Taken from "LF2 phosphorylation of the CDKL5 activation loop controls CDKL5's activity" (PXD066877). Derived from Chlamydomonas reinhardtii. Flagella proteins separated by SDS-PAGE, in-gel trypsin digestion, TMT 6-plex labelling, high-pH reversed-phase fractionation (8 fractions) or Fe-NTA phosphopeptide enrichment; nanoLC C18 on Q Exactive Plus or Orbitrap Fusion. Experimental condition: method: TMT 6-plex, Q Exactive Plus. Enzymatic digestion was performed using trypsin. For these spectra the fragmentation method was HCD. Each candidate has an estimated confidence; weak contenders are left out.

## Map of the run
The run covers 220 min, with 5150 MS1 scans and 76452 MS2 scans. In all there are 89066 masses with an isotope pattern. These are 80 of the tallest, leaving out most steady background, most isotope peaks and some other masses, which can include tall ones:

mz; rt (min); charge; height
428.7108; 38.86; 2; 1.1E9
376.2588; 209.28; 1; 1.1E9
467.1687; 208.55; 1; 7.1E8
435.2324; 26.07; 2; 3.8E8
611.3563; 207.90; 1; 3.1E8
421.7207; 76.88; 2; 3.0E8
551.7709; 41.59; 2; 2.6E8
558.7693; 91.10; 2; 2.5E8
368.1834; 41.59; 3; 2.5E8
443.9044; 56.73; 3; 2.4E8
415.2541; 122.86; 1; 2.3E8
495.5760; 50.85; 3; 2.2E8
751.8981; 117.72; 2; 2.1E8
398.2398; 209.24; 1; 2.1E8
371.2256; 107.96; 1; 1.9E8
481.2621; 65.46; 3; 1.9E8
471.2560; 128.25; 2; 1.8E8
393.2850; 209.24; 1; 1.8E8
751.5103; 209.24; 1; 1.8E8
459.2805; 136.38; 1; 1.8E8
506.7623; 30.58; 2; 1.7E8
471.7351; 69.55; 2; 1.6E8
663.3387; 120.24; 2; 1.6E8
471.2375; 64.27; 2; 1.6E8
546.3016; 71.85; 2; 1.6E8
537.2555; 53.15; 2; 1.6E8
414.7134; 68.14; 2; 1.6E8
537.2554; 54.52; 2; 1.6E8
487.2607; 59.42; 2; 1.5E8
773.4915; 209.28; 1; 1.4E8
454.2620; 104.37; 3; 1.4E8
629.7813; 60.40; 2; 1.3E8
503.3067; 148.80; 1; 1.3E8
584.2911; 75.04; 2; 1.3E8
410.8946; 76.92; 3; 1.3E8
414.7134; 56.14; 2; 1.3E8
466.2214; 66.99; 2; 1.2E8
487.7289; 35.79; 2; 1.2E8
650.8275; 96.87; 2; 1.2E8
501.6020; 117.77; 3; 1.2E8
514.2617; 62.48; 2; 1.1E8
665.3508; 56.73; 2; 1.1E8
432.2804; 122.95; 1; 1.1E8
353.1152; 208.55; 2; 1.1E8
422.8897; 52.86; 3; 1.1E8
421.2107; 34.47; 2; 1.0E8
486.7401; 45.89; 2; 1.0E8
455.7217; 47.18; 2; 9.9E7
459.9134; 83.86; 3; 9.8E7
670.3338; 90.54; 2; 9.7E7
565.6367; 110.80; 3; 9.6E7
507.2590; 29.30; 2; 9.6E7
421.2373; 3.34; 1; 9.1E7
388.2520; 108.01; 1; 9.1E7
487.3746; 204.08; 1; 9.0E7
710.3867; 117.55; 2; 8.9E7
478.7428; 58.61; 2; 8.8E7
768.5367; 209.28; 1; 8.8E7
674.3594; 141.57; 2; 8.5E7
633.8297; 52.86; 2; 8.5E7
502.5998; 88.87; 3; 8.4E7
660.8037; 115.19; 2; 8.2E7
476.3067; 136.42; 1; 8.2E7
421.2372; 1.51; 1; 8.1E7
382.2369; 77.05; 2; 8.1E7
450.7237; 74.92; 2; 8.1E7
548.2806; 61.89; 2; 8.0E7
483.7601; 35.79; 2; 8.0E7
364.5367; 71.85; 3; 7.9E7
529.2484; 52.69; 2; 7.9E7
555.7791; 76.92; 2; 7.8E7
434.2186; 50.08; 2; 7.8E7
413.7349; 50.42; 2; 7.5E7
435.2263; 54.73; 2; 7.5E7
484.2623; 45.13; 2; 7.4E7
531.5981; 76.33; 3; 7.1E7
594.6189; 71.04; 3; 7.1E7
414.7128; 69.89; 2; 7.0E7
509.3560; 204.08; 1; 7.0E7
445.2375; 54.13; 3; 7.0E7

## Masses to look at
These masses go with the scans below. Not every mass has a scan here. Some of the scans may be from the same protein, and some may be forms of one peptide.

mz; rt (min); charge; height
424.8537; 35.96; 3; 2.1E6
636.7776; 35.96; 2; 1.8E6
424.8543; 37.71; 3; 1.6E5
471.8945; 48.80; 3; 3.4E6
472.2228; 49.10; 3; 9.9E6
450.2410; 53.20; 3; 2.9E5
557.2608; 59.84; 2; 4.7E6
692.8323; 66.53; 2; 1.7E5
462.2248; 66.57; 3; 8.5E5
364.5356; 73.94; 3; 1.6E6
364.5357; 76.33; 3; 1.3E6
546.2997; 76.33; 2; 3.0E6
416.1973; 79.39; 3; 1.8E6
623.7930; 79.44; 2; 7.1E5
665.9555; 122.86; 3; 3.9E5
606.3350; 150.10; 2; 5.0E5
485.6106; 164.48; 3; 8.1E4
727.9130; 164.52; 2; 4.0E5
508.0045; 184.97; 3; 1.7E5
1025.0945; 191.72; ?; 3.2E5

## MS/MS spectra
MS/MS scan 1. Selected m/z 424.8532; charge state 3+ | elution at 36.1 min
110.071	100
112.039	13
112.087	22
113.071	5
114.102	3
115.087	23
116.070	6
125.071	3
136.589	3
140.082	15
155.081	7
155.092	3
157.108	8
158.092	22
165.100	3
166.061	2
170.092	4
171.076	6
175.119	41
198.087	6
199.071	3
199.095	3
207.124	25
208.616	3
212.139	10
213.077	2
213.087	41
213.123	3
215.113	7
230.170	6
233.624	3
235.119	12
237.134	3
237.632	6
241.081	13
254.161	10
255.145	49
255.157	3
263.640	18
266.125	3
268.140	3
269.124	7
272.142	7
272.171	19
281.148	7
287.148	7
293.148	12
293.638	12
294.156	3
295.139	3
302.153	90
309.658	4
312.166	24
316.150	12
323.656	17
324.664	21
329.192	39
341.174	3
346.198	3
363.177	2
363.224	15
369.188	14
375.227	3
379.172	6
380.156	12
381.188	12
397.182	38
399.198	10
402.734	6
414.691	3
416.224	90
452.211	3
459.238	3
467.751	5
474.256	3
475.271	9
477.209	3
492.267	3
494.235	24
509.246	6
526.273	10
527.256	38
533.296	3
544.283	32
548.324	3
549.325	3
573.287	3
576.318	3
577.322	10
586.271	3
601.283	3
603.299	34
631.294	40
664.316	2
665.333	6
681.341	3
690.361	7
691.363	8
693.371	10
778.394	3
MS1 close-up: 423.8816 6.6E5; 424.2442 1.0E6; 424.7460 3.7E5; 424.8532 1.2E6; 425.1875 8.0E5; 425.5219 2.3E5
Peak labels: immonium H at 110.071 | immonium R-NH3 at 112.087 | y2 2+ at 136.589 | internal GP at 155.081 | y1-H2O at 157.108 | y1-NH3 at 158.092 | y3 2+ at 165.100 | y1 at 175.119 | b3-H3PO4 2+ at 199.095 | internal PH-CO at 207.124 | y4 2+ at 208.616 | internal PH at 235.119 | b2-H3PO4 at 241.081 | y2-H2O at 254.161 | y2-NH3 at 255.145 | y5-H2O 2+ at 263.640 | internal HQ at 266.125 | y2 at 272.171 | y3-NH3 at 312.166 | b5-H3PO4 2+ at 316.150 | y3 at 329.192 | y6 2+ at 341.174 | internal PHQ at 363.177 | y7-NH3 2+ at 381.188 | b3-H3PO4 at 397.182 | y4-NH3 at 399.198 | y4 at 416.224 | y8-NH3 2+ at 459.238 | y8 2+ at 467.751 | b4-H3PO4 at 494.235 | y5-H2O at 526.273 | y5-NH3 at 527.256 | y5 at 544.283 | b5-H3PO4 at 631.294 | y6-NH3 at 664.316 | y6 at 681.341 | y7 at 778.394
Plausible peptides:
* [Acetyl]-S[Phospho]ERPHQSGPR (confidence 99%)
Protein: Uncharacterized protein (CHLRE_14g612250v5, A0A2K3CXB9)

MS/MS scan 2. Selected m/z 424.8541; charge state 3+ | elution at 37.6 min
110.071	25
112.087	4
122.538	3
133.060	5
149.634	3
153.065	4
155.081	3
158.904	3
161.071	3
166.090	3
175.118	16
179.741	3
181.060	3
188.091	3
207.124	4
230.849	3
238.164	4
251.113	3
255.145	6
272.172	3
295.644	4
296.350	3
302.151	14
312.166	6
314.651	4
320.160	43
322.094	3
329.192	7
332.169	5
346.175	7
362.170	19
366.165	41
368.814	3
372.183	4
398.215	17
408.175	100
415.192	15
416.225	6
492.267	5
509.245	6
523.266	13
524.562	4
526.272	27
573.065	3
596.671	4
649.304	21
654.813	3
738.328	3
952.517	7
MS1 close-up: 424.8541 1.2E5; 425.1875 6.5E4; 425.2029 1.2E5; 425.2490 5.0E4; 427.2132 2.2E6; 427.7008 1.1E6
Same precursor as scan 1. A modification may sit on another residue here, which would move the fragments between the two sites. Shared peaks include that scan's y1, y2 and y3.
Peak labels: immonium H at 110.071 | immonium R-NH3 at 112.087 | y1 at 175.118 | y2-NH3 at 255.145 | y2 at 272.172 | y3-NH3 at 312.166 | y3 at 329.192 | y6-H3PO4 2+ at 332.169 | y4-H3PO4 at 398.215 | b3 at 415.192 | y9-H3PO4 2+ at 523.266 | y5-H3PO4 at 526.272 | b5 at 649.304
Plausible peptides:
* [Acetyl]-SERPHQS[Phospho]GPR (confidence 99%)
Protein: Uncharacterized protein (CHLRE_14g612250v5, A0A2K3CXB9)

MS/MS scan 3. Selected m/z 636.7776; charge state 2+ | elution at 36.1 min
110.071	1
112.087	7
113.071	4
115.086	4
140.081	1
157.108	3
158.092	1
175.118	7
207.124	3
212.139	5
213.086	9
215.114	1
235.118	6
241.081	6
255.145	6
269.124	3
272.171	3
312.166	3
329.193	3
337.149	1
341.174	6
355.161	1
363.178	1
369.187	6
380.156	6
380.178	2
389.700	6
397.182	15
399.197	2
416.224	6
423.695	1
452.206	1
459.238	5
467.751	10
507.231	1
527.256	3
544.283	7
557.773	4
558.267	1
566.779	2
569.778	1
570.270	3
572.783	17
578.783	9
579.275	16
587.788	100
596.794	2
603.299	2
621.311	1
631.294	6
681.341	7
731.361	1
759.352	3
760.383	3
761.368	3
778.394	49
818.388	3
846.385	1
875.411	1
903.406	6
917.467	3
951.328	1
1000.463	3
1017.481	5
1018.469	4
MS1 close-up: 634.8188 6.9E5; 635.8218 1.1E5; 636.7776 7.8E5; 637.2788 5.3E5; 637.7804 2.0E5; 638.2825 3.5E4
The same neutral mass as scan 2, at another charge. A modification may sit on another residue here, which would move the fragments between the two sites. Recurring here: that scan's y1, y2 and y3.
Peak labels: immonium H at 110.071 | immonium R-NH3 at 112.087 | y1-H2O at 157.108 | y1-NH3 at 158.092 | y1 at 175.118 | internal PH-CO at 207.124 | internal PH at 235.118 | b2-H3PO4 at 241.081 | y2-NH3 at 255.145 | y2 at 272.171 | y3-NH3 at 312.166 | y3 at 329.193 | y6 2+ at 341.174 | internal PHQ at 363.178 | b6-H3PO4 2+ at 380.178 | y7 2+ at 389.700 | b3-H3PO4 at 397.182 | y4-NH3 at 399.197 | y4 at 416.224 | b7-H3PO4 2+ at 423.695 | b8-H3PO4 2+ at 452.206 | y8-NH3 2+ at 459.238 | y8 2+ at 467.751 | internal PHQSG at 507.231 | y5-NH3 at 527.256 | y5 at 544.283 | p-H3PO4 2+ at 587.788 | b5-H3PO4 at 631.294 | y6 at 681.341 | b6-H3PO4 at 759.352 | y7-H2O at 760.383 | y7-NH3 at 761.368 | y7 at 778.394 | b7-H3PO4 at 846.385 | b8-H3PO4 at 903.406 | y8-NH3 at 917.467 | b9-H3PO4 at 1000.463
Plausible peptides:
* [Acetyl]-S[Phospho]ERPHQSGPR (confidence 99%)
Protein: Uncharacterized protein (CHLRE_14g612250v5, A0A2K3CXB9)

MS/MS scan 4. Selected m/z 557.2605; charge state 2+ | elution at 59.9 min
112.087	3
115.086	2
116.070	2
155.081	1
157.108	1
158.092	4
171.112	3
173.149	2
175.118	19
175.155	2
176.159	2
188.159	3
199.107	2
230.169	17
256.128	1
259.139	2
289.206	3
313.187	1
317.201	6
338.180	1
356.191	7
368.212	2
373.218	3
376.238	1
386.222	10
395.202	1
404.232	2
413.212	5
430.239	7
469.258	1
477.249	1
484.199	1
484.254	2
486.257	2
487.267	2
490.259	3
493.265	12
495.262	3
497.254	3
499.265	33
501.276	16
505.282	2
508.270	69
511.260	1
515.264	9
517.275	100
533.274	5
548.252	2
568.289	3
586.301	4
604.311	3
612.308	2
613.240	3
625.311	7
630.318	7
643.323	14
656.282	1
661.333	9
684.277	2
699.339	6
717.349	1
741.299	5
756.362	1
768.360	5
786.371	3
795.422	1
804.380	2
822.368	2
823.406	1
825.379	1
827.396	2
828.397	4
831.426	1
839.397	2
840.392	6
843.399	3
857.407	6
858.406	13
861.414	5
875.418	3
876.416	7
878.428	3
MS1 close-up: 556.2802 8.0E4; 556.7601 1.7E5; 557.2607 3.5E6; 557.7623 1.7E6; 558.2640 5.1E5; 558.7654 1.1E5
Peak labels: immonium R-NH3 at 112.087 | internal GP at 155.081 | y1-H2O at 157.108 | y1-NH3 at 158.092 | internal PT-CO at 171.112 | y1 at 175.118 | internal PT at 199.107 | tag ion at 230.169 | internal GPT at 256.128 | y2-NH3 at 259.139 | a1 at 289.206 | b1 at 317.201 | y3-NH3 at 356.191 | y3 at 373.218 | b2-H3PO4 at 386.222 | y4-NH3 at 413.212 | y4 at 430.239 | b2 at 484.199 | y5-NH3 at 484.254 | y5 at 501.276 | p-H3PO4 2+ at 508.270 | b3-H3PO4 at 515.264 | p-H2O 2+ at 548.252 | b4-H3PO4 at 586.301 | y6-H2O at 612.308 | b3 at 613.240 | y6 at 630.318 | b5-H3PO4 at 643.323 | a4 at 656.282 | b4 at 684.277 | y7-H3PO4 at 699.339 | b5 at 741.299
Plausible peptides:
* [TMT6plex]-SS[Phospho]EAGPTR (confidence 95%)
Protein: Uncharacterized protein (CHLRE_14g612250v5, A0A2K3CXB9)

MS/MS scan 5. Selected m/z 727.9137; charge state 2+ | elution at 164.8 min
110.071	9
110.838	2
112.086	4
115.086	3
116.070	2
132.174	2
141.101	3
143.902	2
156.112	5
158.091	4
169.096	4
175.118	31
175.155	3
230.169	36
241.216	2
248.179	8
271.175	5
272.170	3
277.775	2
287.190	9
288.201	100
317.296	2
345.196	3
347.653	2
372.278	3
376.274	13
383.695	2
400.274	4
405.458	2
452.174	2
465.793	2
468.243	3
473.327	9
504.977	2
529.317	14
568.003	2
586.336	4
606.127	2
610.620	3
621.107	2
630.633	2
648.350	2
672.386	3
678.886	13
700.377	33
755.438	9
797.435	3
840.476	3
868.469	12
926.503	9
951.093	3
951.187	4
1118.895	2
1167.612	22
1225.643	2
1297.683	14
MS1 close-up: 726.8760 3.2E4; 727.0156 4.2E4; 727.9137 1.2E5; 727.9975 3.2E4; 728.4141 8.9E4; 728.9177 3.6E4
Peak labels: immonium R-NH3 at 112.086 | internal PA-CO at 141.101 | y1-NH3 at 158.091 | internal PA at 169.096 | y1 at 175.118 | tag ion at 230.169 | y2-NH3 at 271.175 | b1 at 287.190 | y2 at 288.201 | a2 at 372.278 | b2 at 400.274 | internal PAIAD at 468.243 | b3 at 529.317 | b4 at 586.336 | a5 at 672.386 | b5 at 700.377 | y7 at 755.438 | b6 at 797.435 | a7 at 840.476 | b7 at 868.469 | y9 at 926.503 | b10 at 1167.612
Plausible peptides:
* [TMT6plex]-GLEGNPAIADIR (confidence 99%)
Protein: Serine hydroxymethyltransferase (CHLRE_06g293950v5, A0A2K3DQH9)

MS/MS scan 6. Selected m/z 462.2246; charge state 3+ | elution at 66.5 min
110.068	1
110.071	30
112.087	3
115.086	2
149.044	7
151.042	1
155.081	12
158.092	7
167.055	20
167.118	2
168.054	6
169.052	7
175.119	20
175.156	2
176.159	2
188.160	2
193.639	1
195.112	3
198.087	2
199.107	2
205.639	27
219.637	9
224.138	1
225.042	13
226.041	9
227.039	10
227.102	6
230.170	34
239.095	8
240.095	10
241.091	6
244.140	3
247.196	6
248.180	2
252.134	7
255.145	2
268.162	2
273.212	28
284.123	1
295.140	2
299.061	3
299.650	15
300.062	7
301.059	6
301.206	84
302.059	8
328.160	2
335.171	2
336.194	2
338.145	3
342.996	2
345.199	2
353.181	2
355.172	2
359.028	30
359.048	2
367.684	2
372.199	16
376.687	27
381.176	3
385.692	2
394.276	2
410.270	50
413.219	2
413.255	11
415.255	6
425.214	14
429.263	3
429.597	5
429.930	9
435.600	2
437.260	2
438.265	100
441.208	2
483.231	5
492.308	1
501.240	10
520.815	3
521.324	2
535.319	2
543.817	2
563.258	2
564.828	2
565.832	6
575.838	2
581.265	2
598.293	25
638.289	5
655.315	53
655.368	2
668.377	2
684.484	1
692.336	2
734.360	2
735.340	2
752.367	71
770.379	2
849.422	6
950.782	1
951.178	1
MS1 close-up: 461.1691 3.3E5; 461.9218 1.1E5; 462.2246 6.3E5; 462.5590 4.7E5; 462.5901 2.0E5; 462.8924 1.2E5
Peak labels: immonium H at 110.071 | immonium R-NH3 at 112.087 | internal PG at 155.081 | y1-NH3 at 158.092 | internal PP-CO at 167.118 | y1 at 175.119 | internal PP at 195.112 | internal PE-CO at 199.107 | b2 2+ at 219.637 | internal PE at 227.102 | tag ion at 230.170 | y2-H3PO4 at 244.140 | internal PPG at 252.134 | b3 2+ at 268.162 | a1 at 273.212 | internal GPE at 284.123 | y5-H3PO4 2+ at 299.650 | b1 at 301.206 | y6-H3PO4 2+ at 328.160 | b5-H2O 2+ at 336.194 | b5 2+ at 345.199 | y3-H3PO4 at 372.199 | y7-H3PO4 2+ at 376.687 | internal PGPE at 381.176 | a2 at 410.270 | y8-H3PO4 2+ at 425.214 | b2 at 438.265 | y4-H3PO4 at 501.240 | b3 at 535.319 | y5-H3PO4 at 598.293 | y6-H3PO4 at 655.315 | y7-H3PO4 at 752.367 | y8-H3PO4 at 849.422
Plausible peptides:
* [TMT6plex]-AHPPGPEQS[Phospho]R (confidence 98%)
Protein: Uncharacterized protein (CHLRE_14g612250v5, A0A2K3CXB9)

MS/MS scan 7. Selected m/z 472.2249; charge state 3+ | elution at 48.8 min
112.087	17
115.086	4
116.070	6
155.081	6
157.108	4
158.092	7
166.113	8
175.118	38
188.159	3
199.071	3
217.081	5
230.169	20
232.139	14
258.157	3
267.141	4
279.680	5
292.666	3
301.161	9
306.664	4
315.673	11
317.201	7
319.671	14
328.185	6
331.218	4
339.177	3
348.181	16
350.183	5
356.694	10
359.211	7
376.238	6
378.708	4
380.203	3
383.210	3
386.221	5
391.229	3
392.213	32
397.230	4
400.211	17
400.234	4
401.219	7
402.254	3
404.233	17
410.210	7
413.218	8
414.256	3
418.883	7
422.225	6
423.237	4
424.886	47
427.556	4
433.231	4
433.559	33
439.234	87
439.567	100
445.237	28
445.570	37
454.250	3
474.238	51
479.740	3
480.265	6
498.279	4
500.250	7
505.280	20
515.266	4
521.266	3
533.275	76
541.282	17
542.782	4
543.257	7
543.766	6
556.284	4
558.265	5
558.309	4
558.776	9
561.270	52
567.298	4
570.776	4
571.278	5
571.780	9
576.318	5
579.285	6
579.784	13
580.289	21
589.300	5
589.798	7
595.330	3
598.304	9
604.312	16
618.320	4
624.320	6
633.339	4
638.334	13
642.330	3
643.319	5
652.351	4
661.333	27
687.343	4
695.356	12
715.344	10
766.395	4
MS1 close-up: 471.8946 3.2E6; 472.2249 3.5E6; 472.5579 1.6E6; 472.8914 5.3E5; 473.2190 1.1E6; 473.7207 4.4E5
Peak labels: immonium R-NH3 at 112.087 | y1-H2O at 157.108 | y1-NH3 at 158.092 | y1 at 175.118 | tag ion at 230.169 | y2 at 232.139 | y3-H3PO4 at 301.161 | b1 at 317.201 | y6-H3PO4 2+ at 328.185 | y7-H3PO4 2+ at 356.694 | a2 at 376.238 | b2-H2O at 386.221 | y8-H3PO4 2+ at 392.213 | b2 at 404.233 | p-H3PO4 3+ at 439.234 | p-H3PO4 3+ isotope at 439.567 | y10-H3PO4 2+ at 500.250 | a3 at 505.280 | b3-H2O at 515.266 | b3 at 533.275 | b9-H3PO4 2+ at 542.782 | y5-H3PO4 at 558.309 | a4 at 576.318 | b4 at 604.312 | a5 at 633.339 | b5-H2O at 643.319 | b5 at 661.333
Plausible peptides:
* [TMT6plex]-SSEAGPTRS[Phospho]GR as its M+1 isotope (confidence 80%)
* [TMT6plex]-SSEAGPT[Phospho]RSGR as its M+1 isotope (confidence 5%)
Same sequence; the site is what is uncertain.
Protein: Uncharacterized protein (CHLRE_14g612250v5, A0A2K3CXB9)

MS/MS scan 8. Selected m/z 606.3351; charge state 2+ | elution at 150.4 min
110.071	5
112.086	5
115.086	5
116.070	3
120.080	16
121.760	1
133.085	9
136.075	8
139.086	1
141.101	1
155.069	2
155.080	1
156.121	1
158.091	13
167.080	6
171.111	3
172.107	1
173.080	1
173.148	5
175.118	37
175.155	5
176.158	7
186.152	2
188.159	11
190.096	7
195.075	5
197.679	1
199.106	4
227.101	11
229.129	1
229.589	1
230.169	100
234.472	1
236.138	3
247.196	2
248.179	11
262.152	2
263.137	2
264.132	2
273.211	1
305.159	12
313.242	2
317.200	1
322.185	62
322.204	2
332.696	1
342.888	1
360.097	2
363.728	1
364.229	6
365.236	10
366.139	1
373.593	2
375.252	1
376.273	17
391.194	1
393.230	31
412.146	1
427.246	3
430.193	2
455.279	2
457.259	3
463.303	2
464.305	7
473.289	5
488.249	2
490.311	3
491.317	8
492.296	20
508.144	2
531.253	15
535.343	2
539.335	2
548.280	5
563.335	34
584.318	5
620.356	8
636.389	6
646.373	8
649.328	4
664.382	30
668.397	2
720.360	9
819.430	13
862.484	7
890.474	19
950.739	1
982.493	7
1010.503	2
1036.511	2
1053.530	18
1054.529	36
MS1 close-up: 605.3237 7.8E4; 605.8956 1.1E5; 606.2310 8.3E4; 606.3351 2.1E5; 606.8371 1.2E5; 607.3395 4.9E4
Peak labels: immonium R-NH3 at 112.086 | immonium F at 120.080 | immonium Y at 136.075 | y1-NH3 at 158.091 | internal VA at 171.111 | y1 at 175.118 | internal TP at 199.106 | internal PE at 227.101 | tag ion at 230.169 | y2-NH3 at 305.159 | y2 at 322.185 | a1 at 365.236 | b1 at 393.230 | a2 at 464.305 | b2 at 492.296 | y4-NH3 at 531.253 | a3 at 535.343 | y4 at 548.280 | b3 at 563.335 | a4 at 636.389 | b4-H2O at 646.373 | y5 at 649.328 | b4 at 664.382 | y6 at 720.360 | y7 at 819.430 | a6 at 862.484 | b6 at 890.474
Plausible peptides:
* [TMT6plex]-YVATPEFR (confidence 99%)
Protein: Serine hydroxymethyltransferase (CHLRE_06g293950v5, A0A2K3DQH9)

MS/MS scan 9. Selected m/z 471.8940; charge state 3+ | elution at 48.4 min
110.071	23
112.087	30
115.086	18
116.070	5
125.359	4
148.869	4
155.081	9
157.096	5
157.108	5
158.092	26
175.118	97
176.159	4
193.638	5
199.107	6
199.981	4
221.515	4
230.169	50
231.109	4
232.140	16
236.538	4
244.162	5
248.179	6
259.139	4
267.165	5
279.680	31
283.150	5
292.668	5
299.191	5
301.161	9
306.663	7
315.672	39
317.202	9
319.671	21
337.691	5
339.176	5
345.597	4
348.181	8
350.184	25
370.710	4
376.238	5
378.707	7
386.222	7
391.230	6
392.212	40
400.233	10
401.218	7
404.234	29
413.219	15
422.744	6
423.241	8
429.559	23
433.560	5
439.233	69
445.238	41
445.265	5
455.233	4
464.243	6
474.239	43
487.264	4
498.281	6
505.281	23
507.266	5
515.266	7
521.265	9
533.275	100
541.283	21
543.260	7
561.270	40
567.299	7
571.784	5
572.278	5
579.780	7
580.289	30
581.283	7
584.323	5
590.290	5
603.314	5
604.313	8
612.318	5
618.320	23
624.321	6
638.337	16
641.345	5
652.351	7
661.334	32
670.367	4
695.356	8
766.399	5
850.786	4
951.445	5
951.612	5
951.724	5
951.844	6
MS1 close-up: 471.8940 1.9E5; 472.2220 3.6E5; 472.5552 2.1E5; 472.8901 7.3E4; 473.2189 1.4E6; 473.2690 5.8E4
Peak labels: immonium R-NH3 at 112.087 | y1-H2O at 157.108 | y1-NH3 at 158.092 | y1 at 175.118 | tag ion at 230.169 | y2 at 232.140 | y3-H3PO4 at 301.161 | b1 at 317.202 | a2 at 376.238 | b2-H2O at 386.222 | y8-H3PO4 2+ at 392.212 | b2 at 404.234 | p-H3PO4 3+ at 439.233 | a3 at 505.281 | b3-H2O at 515.266 | b3 at 533.275 | b4 at 604.313 | b5 at 661.334
Plausible peptides:
* [TMT6plex]-SSEAGPTRS[Phospho]GR (confidence 75%)
* [TMT6plex]-SSEAGPT[Phospho]RSGR (confidence 5%)
Same sequence; the site is what is uncertain.
Protein: Uncharacterized protein (CHLRE_14g612250v5, A0A2K3CXB9)

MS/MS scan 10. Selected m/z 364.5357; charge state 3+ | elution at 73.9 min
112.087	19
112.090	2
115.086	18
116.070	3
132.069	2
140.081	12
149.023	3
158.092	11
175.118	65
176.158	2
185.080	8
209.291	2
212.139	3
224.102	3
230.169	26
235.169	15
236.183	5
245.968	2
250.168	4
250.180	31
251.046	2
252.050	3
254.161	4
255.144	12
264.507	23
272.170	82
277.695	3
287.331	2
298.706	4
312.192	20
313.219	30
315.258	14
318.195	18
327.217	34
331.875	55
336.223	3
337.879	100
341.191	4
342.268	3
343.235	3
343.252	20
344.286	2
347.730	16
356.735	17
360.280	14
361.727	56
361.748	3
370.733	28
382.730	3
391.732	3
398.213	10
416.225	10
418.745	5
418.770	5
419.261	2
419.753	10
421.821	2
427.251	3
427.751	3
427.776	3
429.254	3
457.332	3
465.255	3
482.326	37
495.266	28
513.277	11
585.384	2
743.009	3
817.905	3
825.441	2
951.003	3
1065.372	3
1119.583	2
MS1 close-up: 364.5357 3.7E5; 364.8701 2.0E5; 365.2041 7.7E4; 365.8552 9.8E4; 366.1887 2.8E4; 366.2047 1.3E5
Peak labels: immonium R-NH3 at 112.087 | y1-NH3 at 158.092 | y1 at 175.118 | tag ion at 230.169 | b2 2+ at 250.180 | y2-H2O at 254.161 | y2-NH3 at 255.144 | y2 at 272.170 | b3 2+ at 298.706 | a1 at 315.258 | b4 2+ at 327.217 | p-H3PO4 3+ at 331.875 | y3-H3PO4 at 341.191 | b1 at 343.252 | b5-H3PO4 2+ at 361.727 | y4-H3PO4 at 398.213 | b2-NH3 at 482.326 | y5-H3PO4 at 495.266
Plausible peptides:
* [TMT6plex]-LRPGS[Phospho]PR (confidence 99%)
Protein: Uncharacterized protein (CHLRE_14g612250v5, A0A2K3CXB9)

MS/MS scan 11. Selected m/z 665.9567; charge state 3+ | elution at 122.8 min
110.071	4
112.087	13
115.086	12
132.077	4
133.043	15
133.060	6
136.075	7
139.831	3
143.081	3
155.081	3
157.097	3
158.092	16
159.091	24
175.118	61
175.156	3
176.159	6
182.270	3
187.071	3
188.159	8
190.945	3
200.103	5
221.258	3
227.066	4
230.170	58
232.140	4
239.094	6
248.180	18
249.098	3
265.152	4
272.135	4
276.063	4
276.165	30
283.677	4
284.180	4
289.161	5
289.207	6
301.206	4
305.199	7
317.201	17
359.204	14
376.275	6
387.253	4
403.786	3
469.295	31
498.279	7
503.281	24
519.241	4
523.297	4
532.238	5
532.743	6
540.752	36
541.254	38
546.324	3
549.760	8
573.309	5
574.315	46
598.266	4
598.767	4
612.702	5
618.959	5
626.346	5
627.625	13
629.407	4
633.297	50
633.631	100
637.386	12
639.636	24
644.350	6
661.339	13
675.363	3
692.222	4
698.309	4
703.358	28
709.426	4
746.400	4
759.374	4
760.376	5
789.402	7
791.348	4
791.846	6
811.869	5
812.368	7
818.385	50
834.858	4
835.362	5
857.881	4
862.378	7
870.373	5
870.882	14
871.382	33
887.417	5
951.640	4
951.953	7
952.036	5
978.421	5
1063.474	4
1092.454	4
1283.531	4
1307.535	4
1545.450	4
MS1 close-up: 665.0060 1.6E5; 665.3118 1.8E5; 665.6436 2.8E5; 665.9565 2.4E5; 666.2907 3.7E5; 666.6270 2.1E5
Peak labels: immonium R-NH3 at 112.087 | immonium C(cam) at 133.043 | immonium Y at 136.075 | y1-NH3 at 158.092 | immonium W at 159.091 | y1 at 175.118 | tag ion at 230.170 | y2 at 276.165 | a1 at 289.207 | b1 at 317.201 | y3-H3PO4 at 359.204 | b2 at 503.281 | y8-H3PO4 2+ at 540.752 | y8-H3PO4 2+ isotope at 541.254 | a3 at 546.324 | b3 at 574.315 | y9-H3PO4 2+ at 598.266 | y9-H3PO4 2+ isotope at 598.767 | p-H3PO4 3+ at 633.297 | p-H3PO4 3+ isotope at 633.631 | a4 at 675.363 | y11-H3PO4 2+ at 698.309 | b4 at 703.358 | y12-H3PO4 2+ at 791.348 | y12-H3PO4 2+ isotope at 791.846 | b11-H3PO4 2+ at 811.869 | b11-H3PO4 2+ isotope at 812.368 | b5 at 818.385 | b12-H3PO4 2+ at 862.378 | b6 at 978.421 | b7 at 1092.454
Plausible peptides:
* [TMT6plex]-SWAEDC[Carbamidomethyl]NQYRT[Phospho]TR (confidence 90%)
* [TMT6plex]-SWAEDC[Carbamidomethyl]NQYRTT[Phospho]R (confidence 5%)
Same sequence; the site is what is uncertain.
Protein: Uncharacterized protein (CHLRE_14g612250v5, A0A2K3CXB9)

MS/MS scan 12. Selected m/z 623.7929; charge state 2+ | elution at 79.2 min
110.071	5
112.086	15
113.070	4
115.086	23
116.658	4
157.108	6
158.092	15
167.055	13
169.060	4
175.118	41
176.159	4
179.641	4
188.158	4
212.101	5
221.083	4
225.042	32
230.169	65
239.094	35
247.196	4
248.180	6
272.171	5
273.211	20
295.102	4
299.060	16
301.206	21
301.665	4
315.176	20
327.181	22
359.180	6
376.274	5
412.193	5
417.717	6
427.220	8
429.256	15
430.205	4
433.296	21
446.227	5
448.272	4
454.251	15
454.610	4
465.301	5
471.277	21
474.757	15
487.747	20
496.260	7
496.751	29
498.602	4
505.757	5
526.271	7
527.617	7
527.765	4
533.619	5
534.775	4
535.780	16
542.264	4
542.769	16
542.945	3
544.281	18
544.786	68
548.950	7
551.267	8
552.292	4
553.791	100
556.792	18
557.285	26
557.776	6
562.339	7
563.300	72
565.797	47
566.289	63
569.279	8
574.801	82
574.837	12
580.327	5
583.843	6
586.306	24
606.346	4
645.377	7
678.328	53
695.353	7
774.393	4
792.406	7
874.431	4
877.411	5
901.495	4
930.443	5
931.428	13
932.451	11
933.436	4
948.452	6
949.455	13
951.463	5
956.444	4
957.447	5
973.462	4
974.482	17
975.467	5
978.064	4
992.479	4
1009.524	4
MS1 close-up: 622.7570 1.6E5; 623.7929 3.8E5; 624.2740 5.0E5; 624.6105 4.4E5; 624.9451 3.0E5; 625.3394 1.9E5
Peak labels: immonium R-NH3 at 112.086 | y1-H2O at 157.108 | y1-NH3 at 158.092 | y1 at 175.118 | tag ion at 230.169 | a1 at 273.211 | b1 at 301.206 | y3-H3PO4 at 315.176 | b5 2+ at 417.717 | b6 2+ at 446.227 | b2 at 448.272 | y4-H3PO4 at 471.277 | b7-H3PO4 2+ at 487.747 | b3 at 563.300 | p-H3PO4 2+ at 574.801 | y5-H3PO4 at 586.306 | b4 at 678.328 | b7-H3PO4 at 974.482
Plausible peptides:
* [TMT6plex]-AFDDRGT[Phospho]R (confidence 90%)
Protein: Uncharacterized protein (CHLRE_14g612250v5, A0A2K3CXB9)

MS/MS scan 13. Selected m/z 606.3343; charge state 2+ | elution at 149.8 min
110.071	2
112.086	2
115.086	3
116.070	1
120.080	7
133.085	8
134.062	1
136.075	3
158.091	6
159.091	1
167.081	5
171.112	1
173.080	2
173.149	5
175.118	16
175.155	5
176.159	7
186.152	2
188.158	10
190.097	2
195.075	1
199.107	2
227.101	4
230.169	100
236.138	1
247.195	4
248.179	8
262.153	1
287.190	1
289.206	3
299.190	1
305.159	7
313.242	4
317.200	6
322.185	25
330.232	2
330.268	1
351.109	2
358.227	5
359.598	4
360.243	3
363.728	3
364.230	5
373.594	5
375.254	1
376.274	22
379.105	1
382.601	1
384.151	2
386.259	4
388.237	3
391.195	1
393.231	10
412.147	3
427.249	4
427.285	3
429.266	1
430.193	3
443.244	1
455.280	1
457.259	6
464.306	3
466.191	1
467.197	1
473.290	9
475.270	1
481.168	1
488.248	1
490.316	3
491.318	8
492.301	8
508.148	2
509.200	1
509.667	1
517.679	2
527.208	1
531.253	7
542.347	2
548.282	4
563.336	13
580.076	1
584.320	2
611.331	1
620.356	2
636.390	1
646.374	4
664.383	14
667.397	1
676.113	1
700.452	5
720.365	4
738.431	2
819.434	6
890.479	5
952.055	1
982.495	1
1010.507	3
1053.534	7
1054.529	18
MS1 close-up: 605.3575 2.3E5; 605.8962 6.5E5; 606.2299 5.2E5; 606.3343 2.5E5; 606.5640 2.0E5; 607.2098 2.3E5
Same precursor as scan 8. The peaks in common include that scan's b3, b4, b6, y1, y2, y4, y6 and y7.
Peak labels: immonium R-NH3 at 112.086 | immonium F at 120.080 | immonium Y at 136.075 | y1-NH3 at 158.091 | y1 at 175.118 | tag ion at 230.169 | y2-NH3 at 305.159 | y2 at 322.185 | b1 at 393.231 | a2 at 464.306 | b2 at 492.301 | y4-NH3 at 531.253 | y4 at 548.282 | b3 at 563.336 | a4 at 636.390 | b4-H2O at 646.374 | b4 at 664.383 | y6 at 720.365 | y7 at 819.434 | b6 at 890.479
Plausible peptides:
* [TMT6plex]-YVATPEFR (confidence 99%)
Protein: Serine hydroxymethyltransferase (CHLRE_06g293950v5, A0A2K3DQH9)

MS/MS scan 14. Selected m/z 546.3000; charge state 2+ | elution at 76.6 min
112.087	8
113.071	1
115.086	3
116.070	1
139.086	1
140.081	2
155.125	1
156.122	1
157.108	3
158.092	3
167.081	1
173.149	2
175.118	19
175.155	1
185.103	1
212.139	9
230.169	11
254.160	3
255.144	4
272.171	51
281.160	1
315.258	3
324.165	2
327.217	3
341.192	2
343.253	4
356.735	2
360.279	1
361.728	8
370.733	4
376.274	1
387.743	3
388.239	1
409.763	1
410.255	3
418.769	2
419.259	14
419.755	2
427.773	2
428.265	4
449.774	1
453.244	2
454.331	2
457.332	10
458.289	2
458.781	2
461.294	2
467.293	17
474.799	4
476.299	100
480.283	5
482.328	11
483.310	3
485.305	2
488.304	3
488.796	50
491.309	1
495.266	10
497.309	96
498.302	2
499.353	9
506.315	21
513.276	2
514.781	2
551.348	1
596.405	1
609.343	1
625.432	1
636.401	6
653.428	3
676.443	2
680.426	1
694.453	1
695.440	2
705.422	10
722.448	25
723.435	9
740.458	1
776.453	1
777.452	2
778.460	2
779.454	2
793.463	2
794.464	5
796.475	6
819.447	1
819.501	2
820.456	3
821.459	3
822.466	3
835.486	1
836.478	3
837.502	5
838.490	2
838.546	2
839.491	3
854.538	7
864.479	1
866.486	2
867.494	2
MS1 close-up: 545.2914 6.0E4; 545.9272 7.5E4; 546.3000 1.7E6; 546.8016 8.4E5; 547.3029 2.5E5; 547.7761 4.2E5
Same neutral mass as scan 10, at another charge, but 3 min later. The peaks in common include scan 10's b1, b4 2+, y1 and y2.
Peak labels: immonium R-NH3 at 112.087 | y1-H2O at 157.108 | y1-NH3 at 158.092 | y1 at 175.118 | tag ion at 230.169 | y2-H2O at 254.160 | y2-NH3 at 255.144 | y2 at 272.171 | a1 at 315.258 | b4 2+ at 327.217 | y3-H3PO4 at 341.192 | b1 at 343.253 | b5-H3PO4 2+ at 361.728 | b6-H3PO4 2+ at 410.255 | b2-NH3 at 482.328 | y5-H3PO4 at 495.266 | p-H3PO4 2+ at 497.309 | b2 at 499.353 | b3 at 596.405 | a4 at 625.432 | b4-NH3 at 636.401 | b4 at 653.428 | b5-H3PO4 at 722.448 | b6-H3PO4 at 819.501
Plausible peptides:
* [TMT6plex]-LRPGS[Phospho]PR (confidence 99%)
Protein: Uncharacterized protein (CHLRE_14g612250v5, A0A2K3CXB9)

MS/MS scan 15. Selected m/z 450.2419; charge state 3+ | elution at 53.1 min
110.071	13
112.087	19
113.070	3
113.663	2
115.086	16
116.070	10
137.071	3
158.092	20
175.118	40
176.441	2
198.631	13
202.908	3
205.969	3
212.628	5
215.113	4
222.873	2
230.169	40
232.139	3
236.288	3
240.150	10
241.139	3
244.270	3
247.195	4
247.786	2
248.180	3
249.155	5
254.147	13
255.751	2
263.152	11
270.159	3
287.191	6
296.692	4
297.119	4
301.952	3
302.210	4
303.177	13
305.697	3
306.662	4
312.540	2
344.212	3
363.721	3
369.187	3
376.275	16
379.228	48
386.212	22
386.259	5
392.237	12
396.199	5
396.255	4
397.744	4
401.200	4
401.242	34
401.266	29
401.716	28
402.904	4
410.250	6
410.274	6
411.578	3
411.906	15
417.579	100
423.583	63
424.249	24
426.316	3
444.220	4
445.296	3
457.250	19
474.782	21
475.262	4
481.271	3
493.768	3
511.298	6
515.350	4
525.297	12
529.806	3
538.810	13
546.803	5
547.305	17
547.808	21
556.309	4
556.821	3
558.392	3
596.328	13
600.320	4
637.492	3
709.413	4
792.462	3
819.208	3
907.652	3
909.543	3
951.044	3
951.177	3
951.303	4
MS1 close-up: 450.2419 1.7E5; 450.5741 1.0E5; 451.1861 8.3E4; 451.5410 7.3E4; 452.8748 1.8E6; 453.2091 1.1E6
Peak labels: immonium H at 110.071 | immonium R-NH3 at 112.087 | y1-NH3 at 158.092 | y1 at 175.118 | b2 2+ at 212.628 | y2-NH3 at 215.113 | tag ion at 230.169 | y2 at 232.139 | b3-H2O 2+ at 254.147 | b3 2+ at 263.152 | b1 at 287.191 | y3 at 303.177 | y7-H3PO4 2+ at 363.721 | y4-H3PO4 at 386.212 | a2 at 396.255 | b5 2+ at 397.744 | p-H3PO4 3+ at 417.579 | b2 at 424.249 | y5-H3PO4 at 457.250 | b7-H3PO4 2+ at 474.782 | b3 at 525.297 | b9-H3PO4 2+ at 538.810
Plausible peptides:
* [TMT6plex]-GHTLRAT[Phospho]AGR (confidence 75%)
Protein: Uncharacterized protein (CHLRE_14g612250v5, A0A2K3CXB9), if the peptide is right

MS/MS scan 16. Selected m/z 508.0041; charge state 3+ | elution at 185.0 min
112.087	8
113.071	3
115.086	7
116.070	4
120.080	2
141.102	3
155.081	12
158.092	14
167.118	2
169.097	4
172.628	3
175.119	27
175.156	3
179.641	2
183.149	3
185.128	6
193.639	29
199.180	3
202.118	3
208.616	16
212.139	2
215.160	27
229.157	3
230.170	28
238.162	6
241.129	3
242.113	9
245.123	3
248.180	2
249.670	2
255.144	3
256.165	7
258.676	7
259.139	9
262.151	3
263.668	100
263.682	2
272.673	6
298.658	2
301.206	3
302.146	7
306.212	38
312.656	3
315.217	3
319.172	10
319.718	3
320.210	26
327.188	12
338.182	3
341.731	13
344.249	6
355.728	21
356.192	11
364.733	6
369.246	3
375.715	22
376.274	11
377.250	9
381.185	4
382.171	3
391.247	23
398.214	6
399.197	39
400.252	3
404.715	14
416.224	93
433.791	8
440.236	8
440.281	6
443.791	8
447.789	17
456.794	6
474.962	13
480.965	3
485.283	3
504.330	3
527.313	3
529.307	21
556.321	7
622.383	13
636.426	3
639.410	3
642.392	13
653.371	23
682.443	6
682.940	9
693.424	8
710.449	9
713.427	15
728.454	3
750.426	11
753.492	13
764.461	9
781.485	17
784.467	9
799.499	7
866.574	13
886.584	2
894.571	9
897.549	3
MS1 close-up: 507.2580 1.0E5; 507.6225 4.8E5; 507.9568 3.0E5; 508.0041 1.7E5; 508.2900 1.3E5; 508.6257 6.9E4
Peak labels: immonium F at 120.080 | tag ion at 230.170 | b1 at 301.206 | y1 at 376.274 | b4 2+ at 443.791 | y3 at 636.426
Plausible peptides:
* [TMT6plex]-ALK[TMT6plex]DFIK[TMT6plex] (confidence 75%)
Protein: Serine hydroxymethyltransferase (CHLRE_06g293950v5, A0A2K3DQH9), if the peptide is right

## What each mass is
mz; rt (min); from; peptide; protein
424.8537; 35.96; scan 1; [Acetyl]-S[Phospho]ERPHQSGPR; Uncharacterized protein (A0A2K3CXB9)
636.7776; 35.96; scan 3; [Acetyl]-S[Phospho]ERPHQSGPR; Uncharacterized protein (A0A2K3CXB9)
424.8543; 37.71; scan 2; [Acetyl]-SERPHQS[Phospho]GPR; Uncharacterized protein (A0A2K3CXB9)
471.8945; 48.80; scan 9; [TMT6plex]-SSEAGPTRS[Phospho]GR (site uncertain); Uncharacterized protein (A0A2K3CXB9)
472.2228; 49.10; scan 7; [TMT6plex]-SSEAGPTRS[Phospho]GR as its M+1 isotope (site uncertain); Uncharacterized protein (A0A2K3CXB9)
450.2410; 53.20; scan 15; [TMT6plex]-GHTLRAT[Phospho]AGR (uncertain); Uncharacterized protein (A0A2K3CXB9), if the peptide is right
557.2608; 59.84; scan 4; [TMT6plex]-SS[Phospho]EAGPTR; Uncharacterized protein (A0A2K3CXB9)
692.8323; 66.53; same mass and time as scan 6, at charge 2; [TMT6plex]-AHPPGPEQS[Phospho]R; Uncharacterized protein (A0A2K3CXB9)
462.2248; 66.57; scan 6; [TMT6plex]-AHPPGPEQS[Phospho]R; Uncharacterized protein (A0A2K3CXB9)
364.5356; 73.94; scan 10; [TMT6plex]-LRPGS[Phospho]PR; Uncharacterized protein (A0A2K3CXB9)
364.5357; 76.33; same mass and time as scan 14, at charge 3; [TMT6plex]-LRPGS[Phospho]PR; Uncharacterized protein (A0A2K3CXB9)
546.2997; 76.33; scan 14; [TMT6plex]-LRPGS[Phospho]PR; Uncharacterized protein (A0A2K3CXB9)
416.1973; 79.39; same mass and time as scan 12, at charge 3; [TMT6plex]-AFDDRGT[Phospho]R; Uncharacterized protein (A0A2K3CXB9)
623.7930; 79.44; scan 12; [TMT6plex]-AFDDRGT[Phospho]R; Uncharacterized protein (A0A2K3CXB9)
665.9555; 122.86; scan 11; [TMT6plex]-SWAEDC[Carbamidomethyl]NQYRT[Phospho]TR (site uncertain); Uncharacterized protein (A0A2K3CXB9)
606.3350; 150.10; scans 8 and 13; [TMT6plex]-YVATPEFR; Serine hydroxymethyltransferase (A0A2K3DQH9)
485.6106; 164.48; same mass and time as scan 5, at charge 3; [TMT6plex]-GLEGNPAIADIR; Serine hydroxymethyltransferase (A0A2K3DQH9)
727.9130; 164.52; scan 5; [TMT6plex]-GLEGNPAIADIR; Serine hydroxymethyltransferase (A0A2K3DQH9)
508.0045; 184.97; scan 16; [TMT6plex]-ALK[TMT6plex]DFIK[TMT6plex] (uncertain); Serine hydroxymethyltransferase (A0A2K3DQH9), if the peptide is right
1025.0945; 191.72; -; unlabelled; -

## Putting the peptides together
- Scans 1, 2, 3, 4, 6, 7, 9, 10, 11, 12 and 14: 7 peptides of Uncharacterized protein (CHLRE_14g612250v5, A0A2K3CXB9). These scans cover residues 2-24, 106-123, 203-212 and 361-368 of its 421 residues. Scan 15 may belong here too.
- Scans 5, 8 and 13: 2 peptides of Serine hydroxymethyltransferase (CHLRE_06g293950v5, A0A2K3DQH9). These scans cover residues 323-330 and 454-465 of its 488 residues. Scan 16 may belong here too.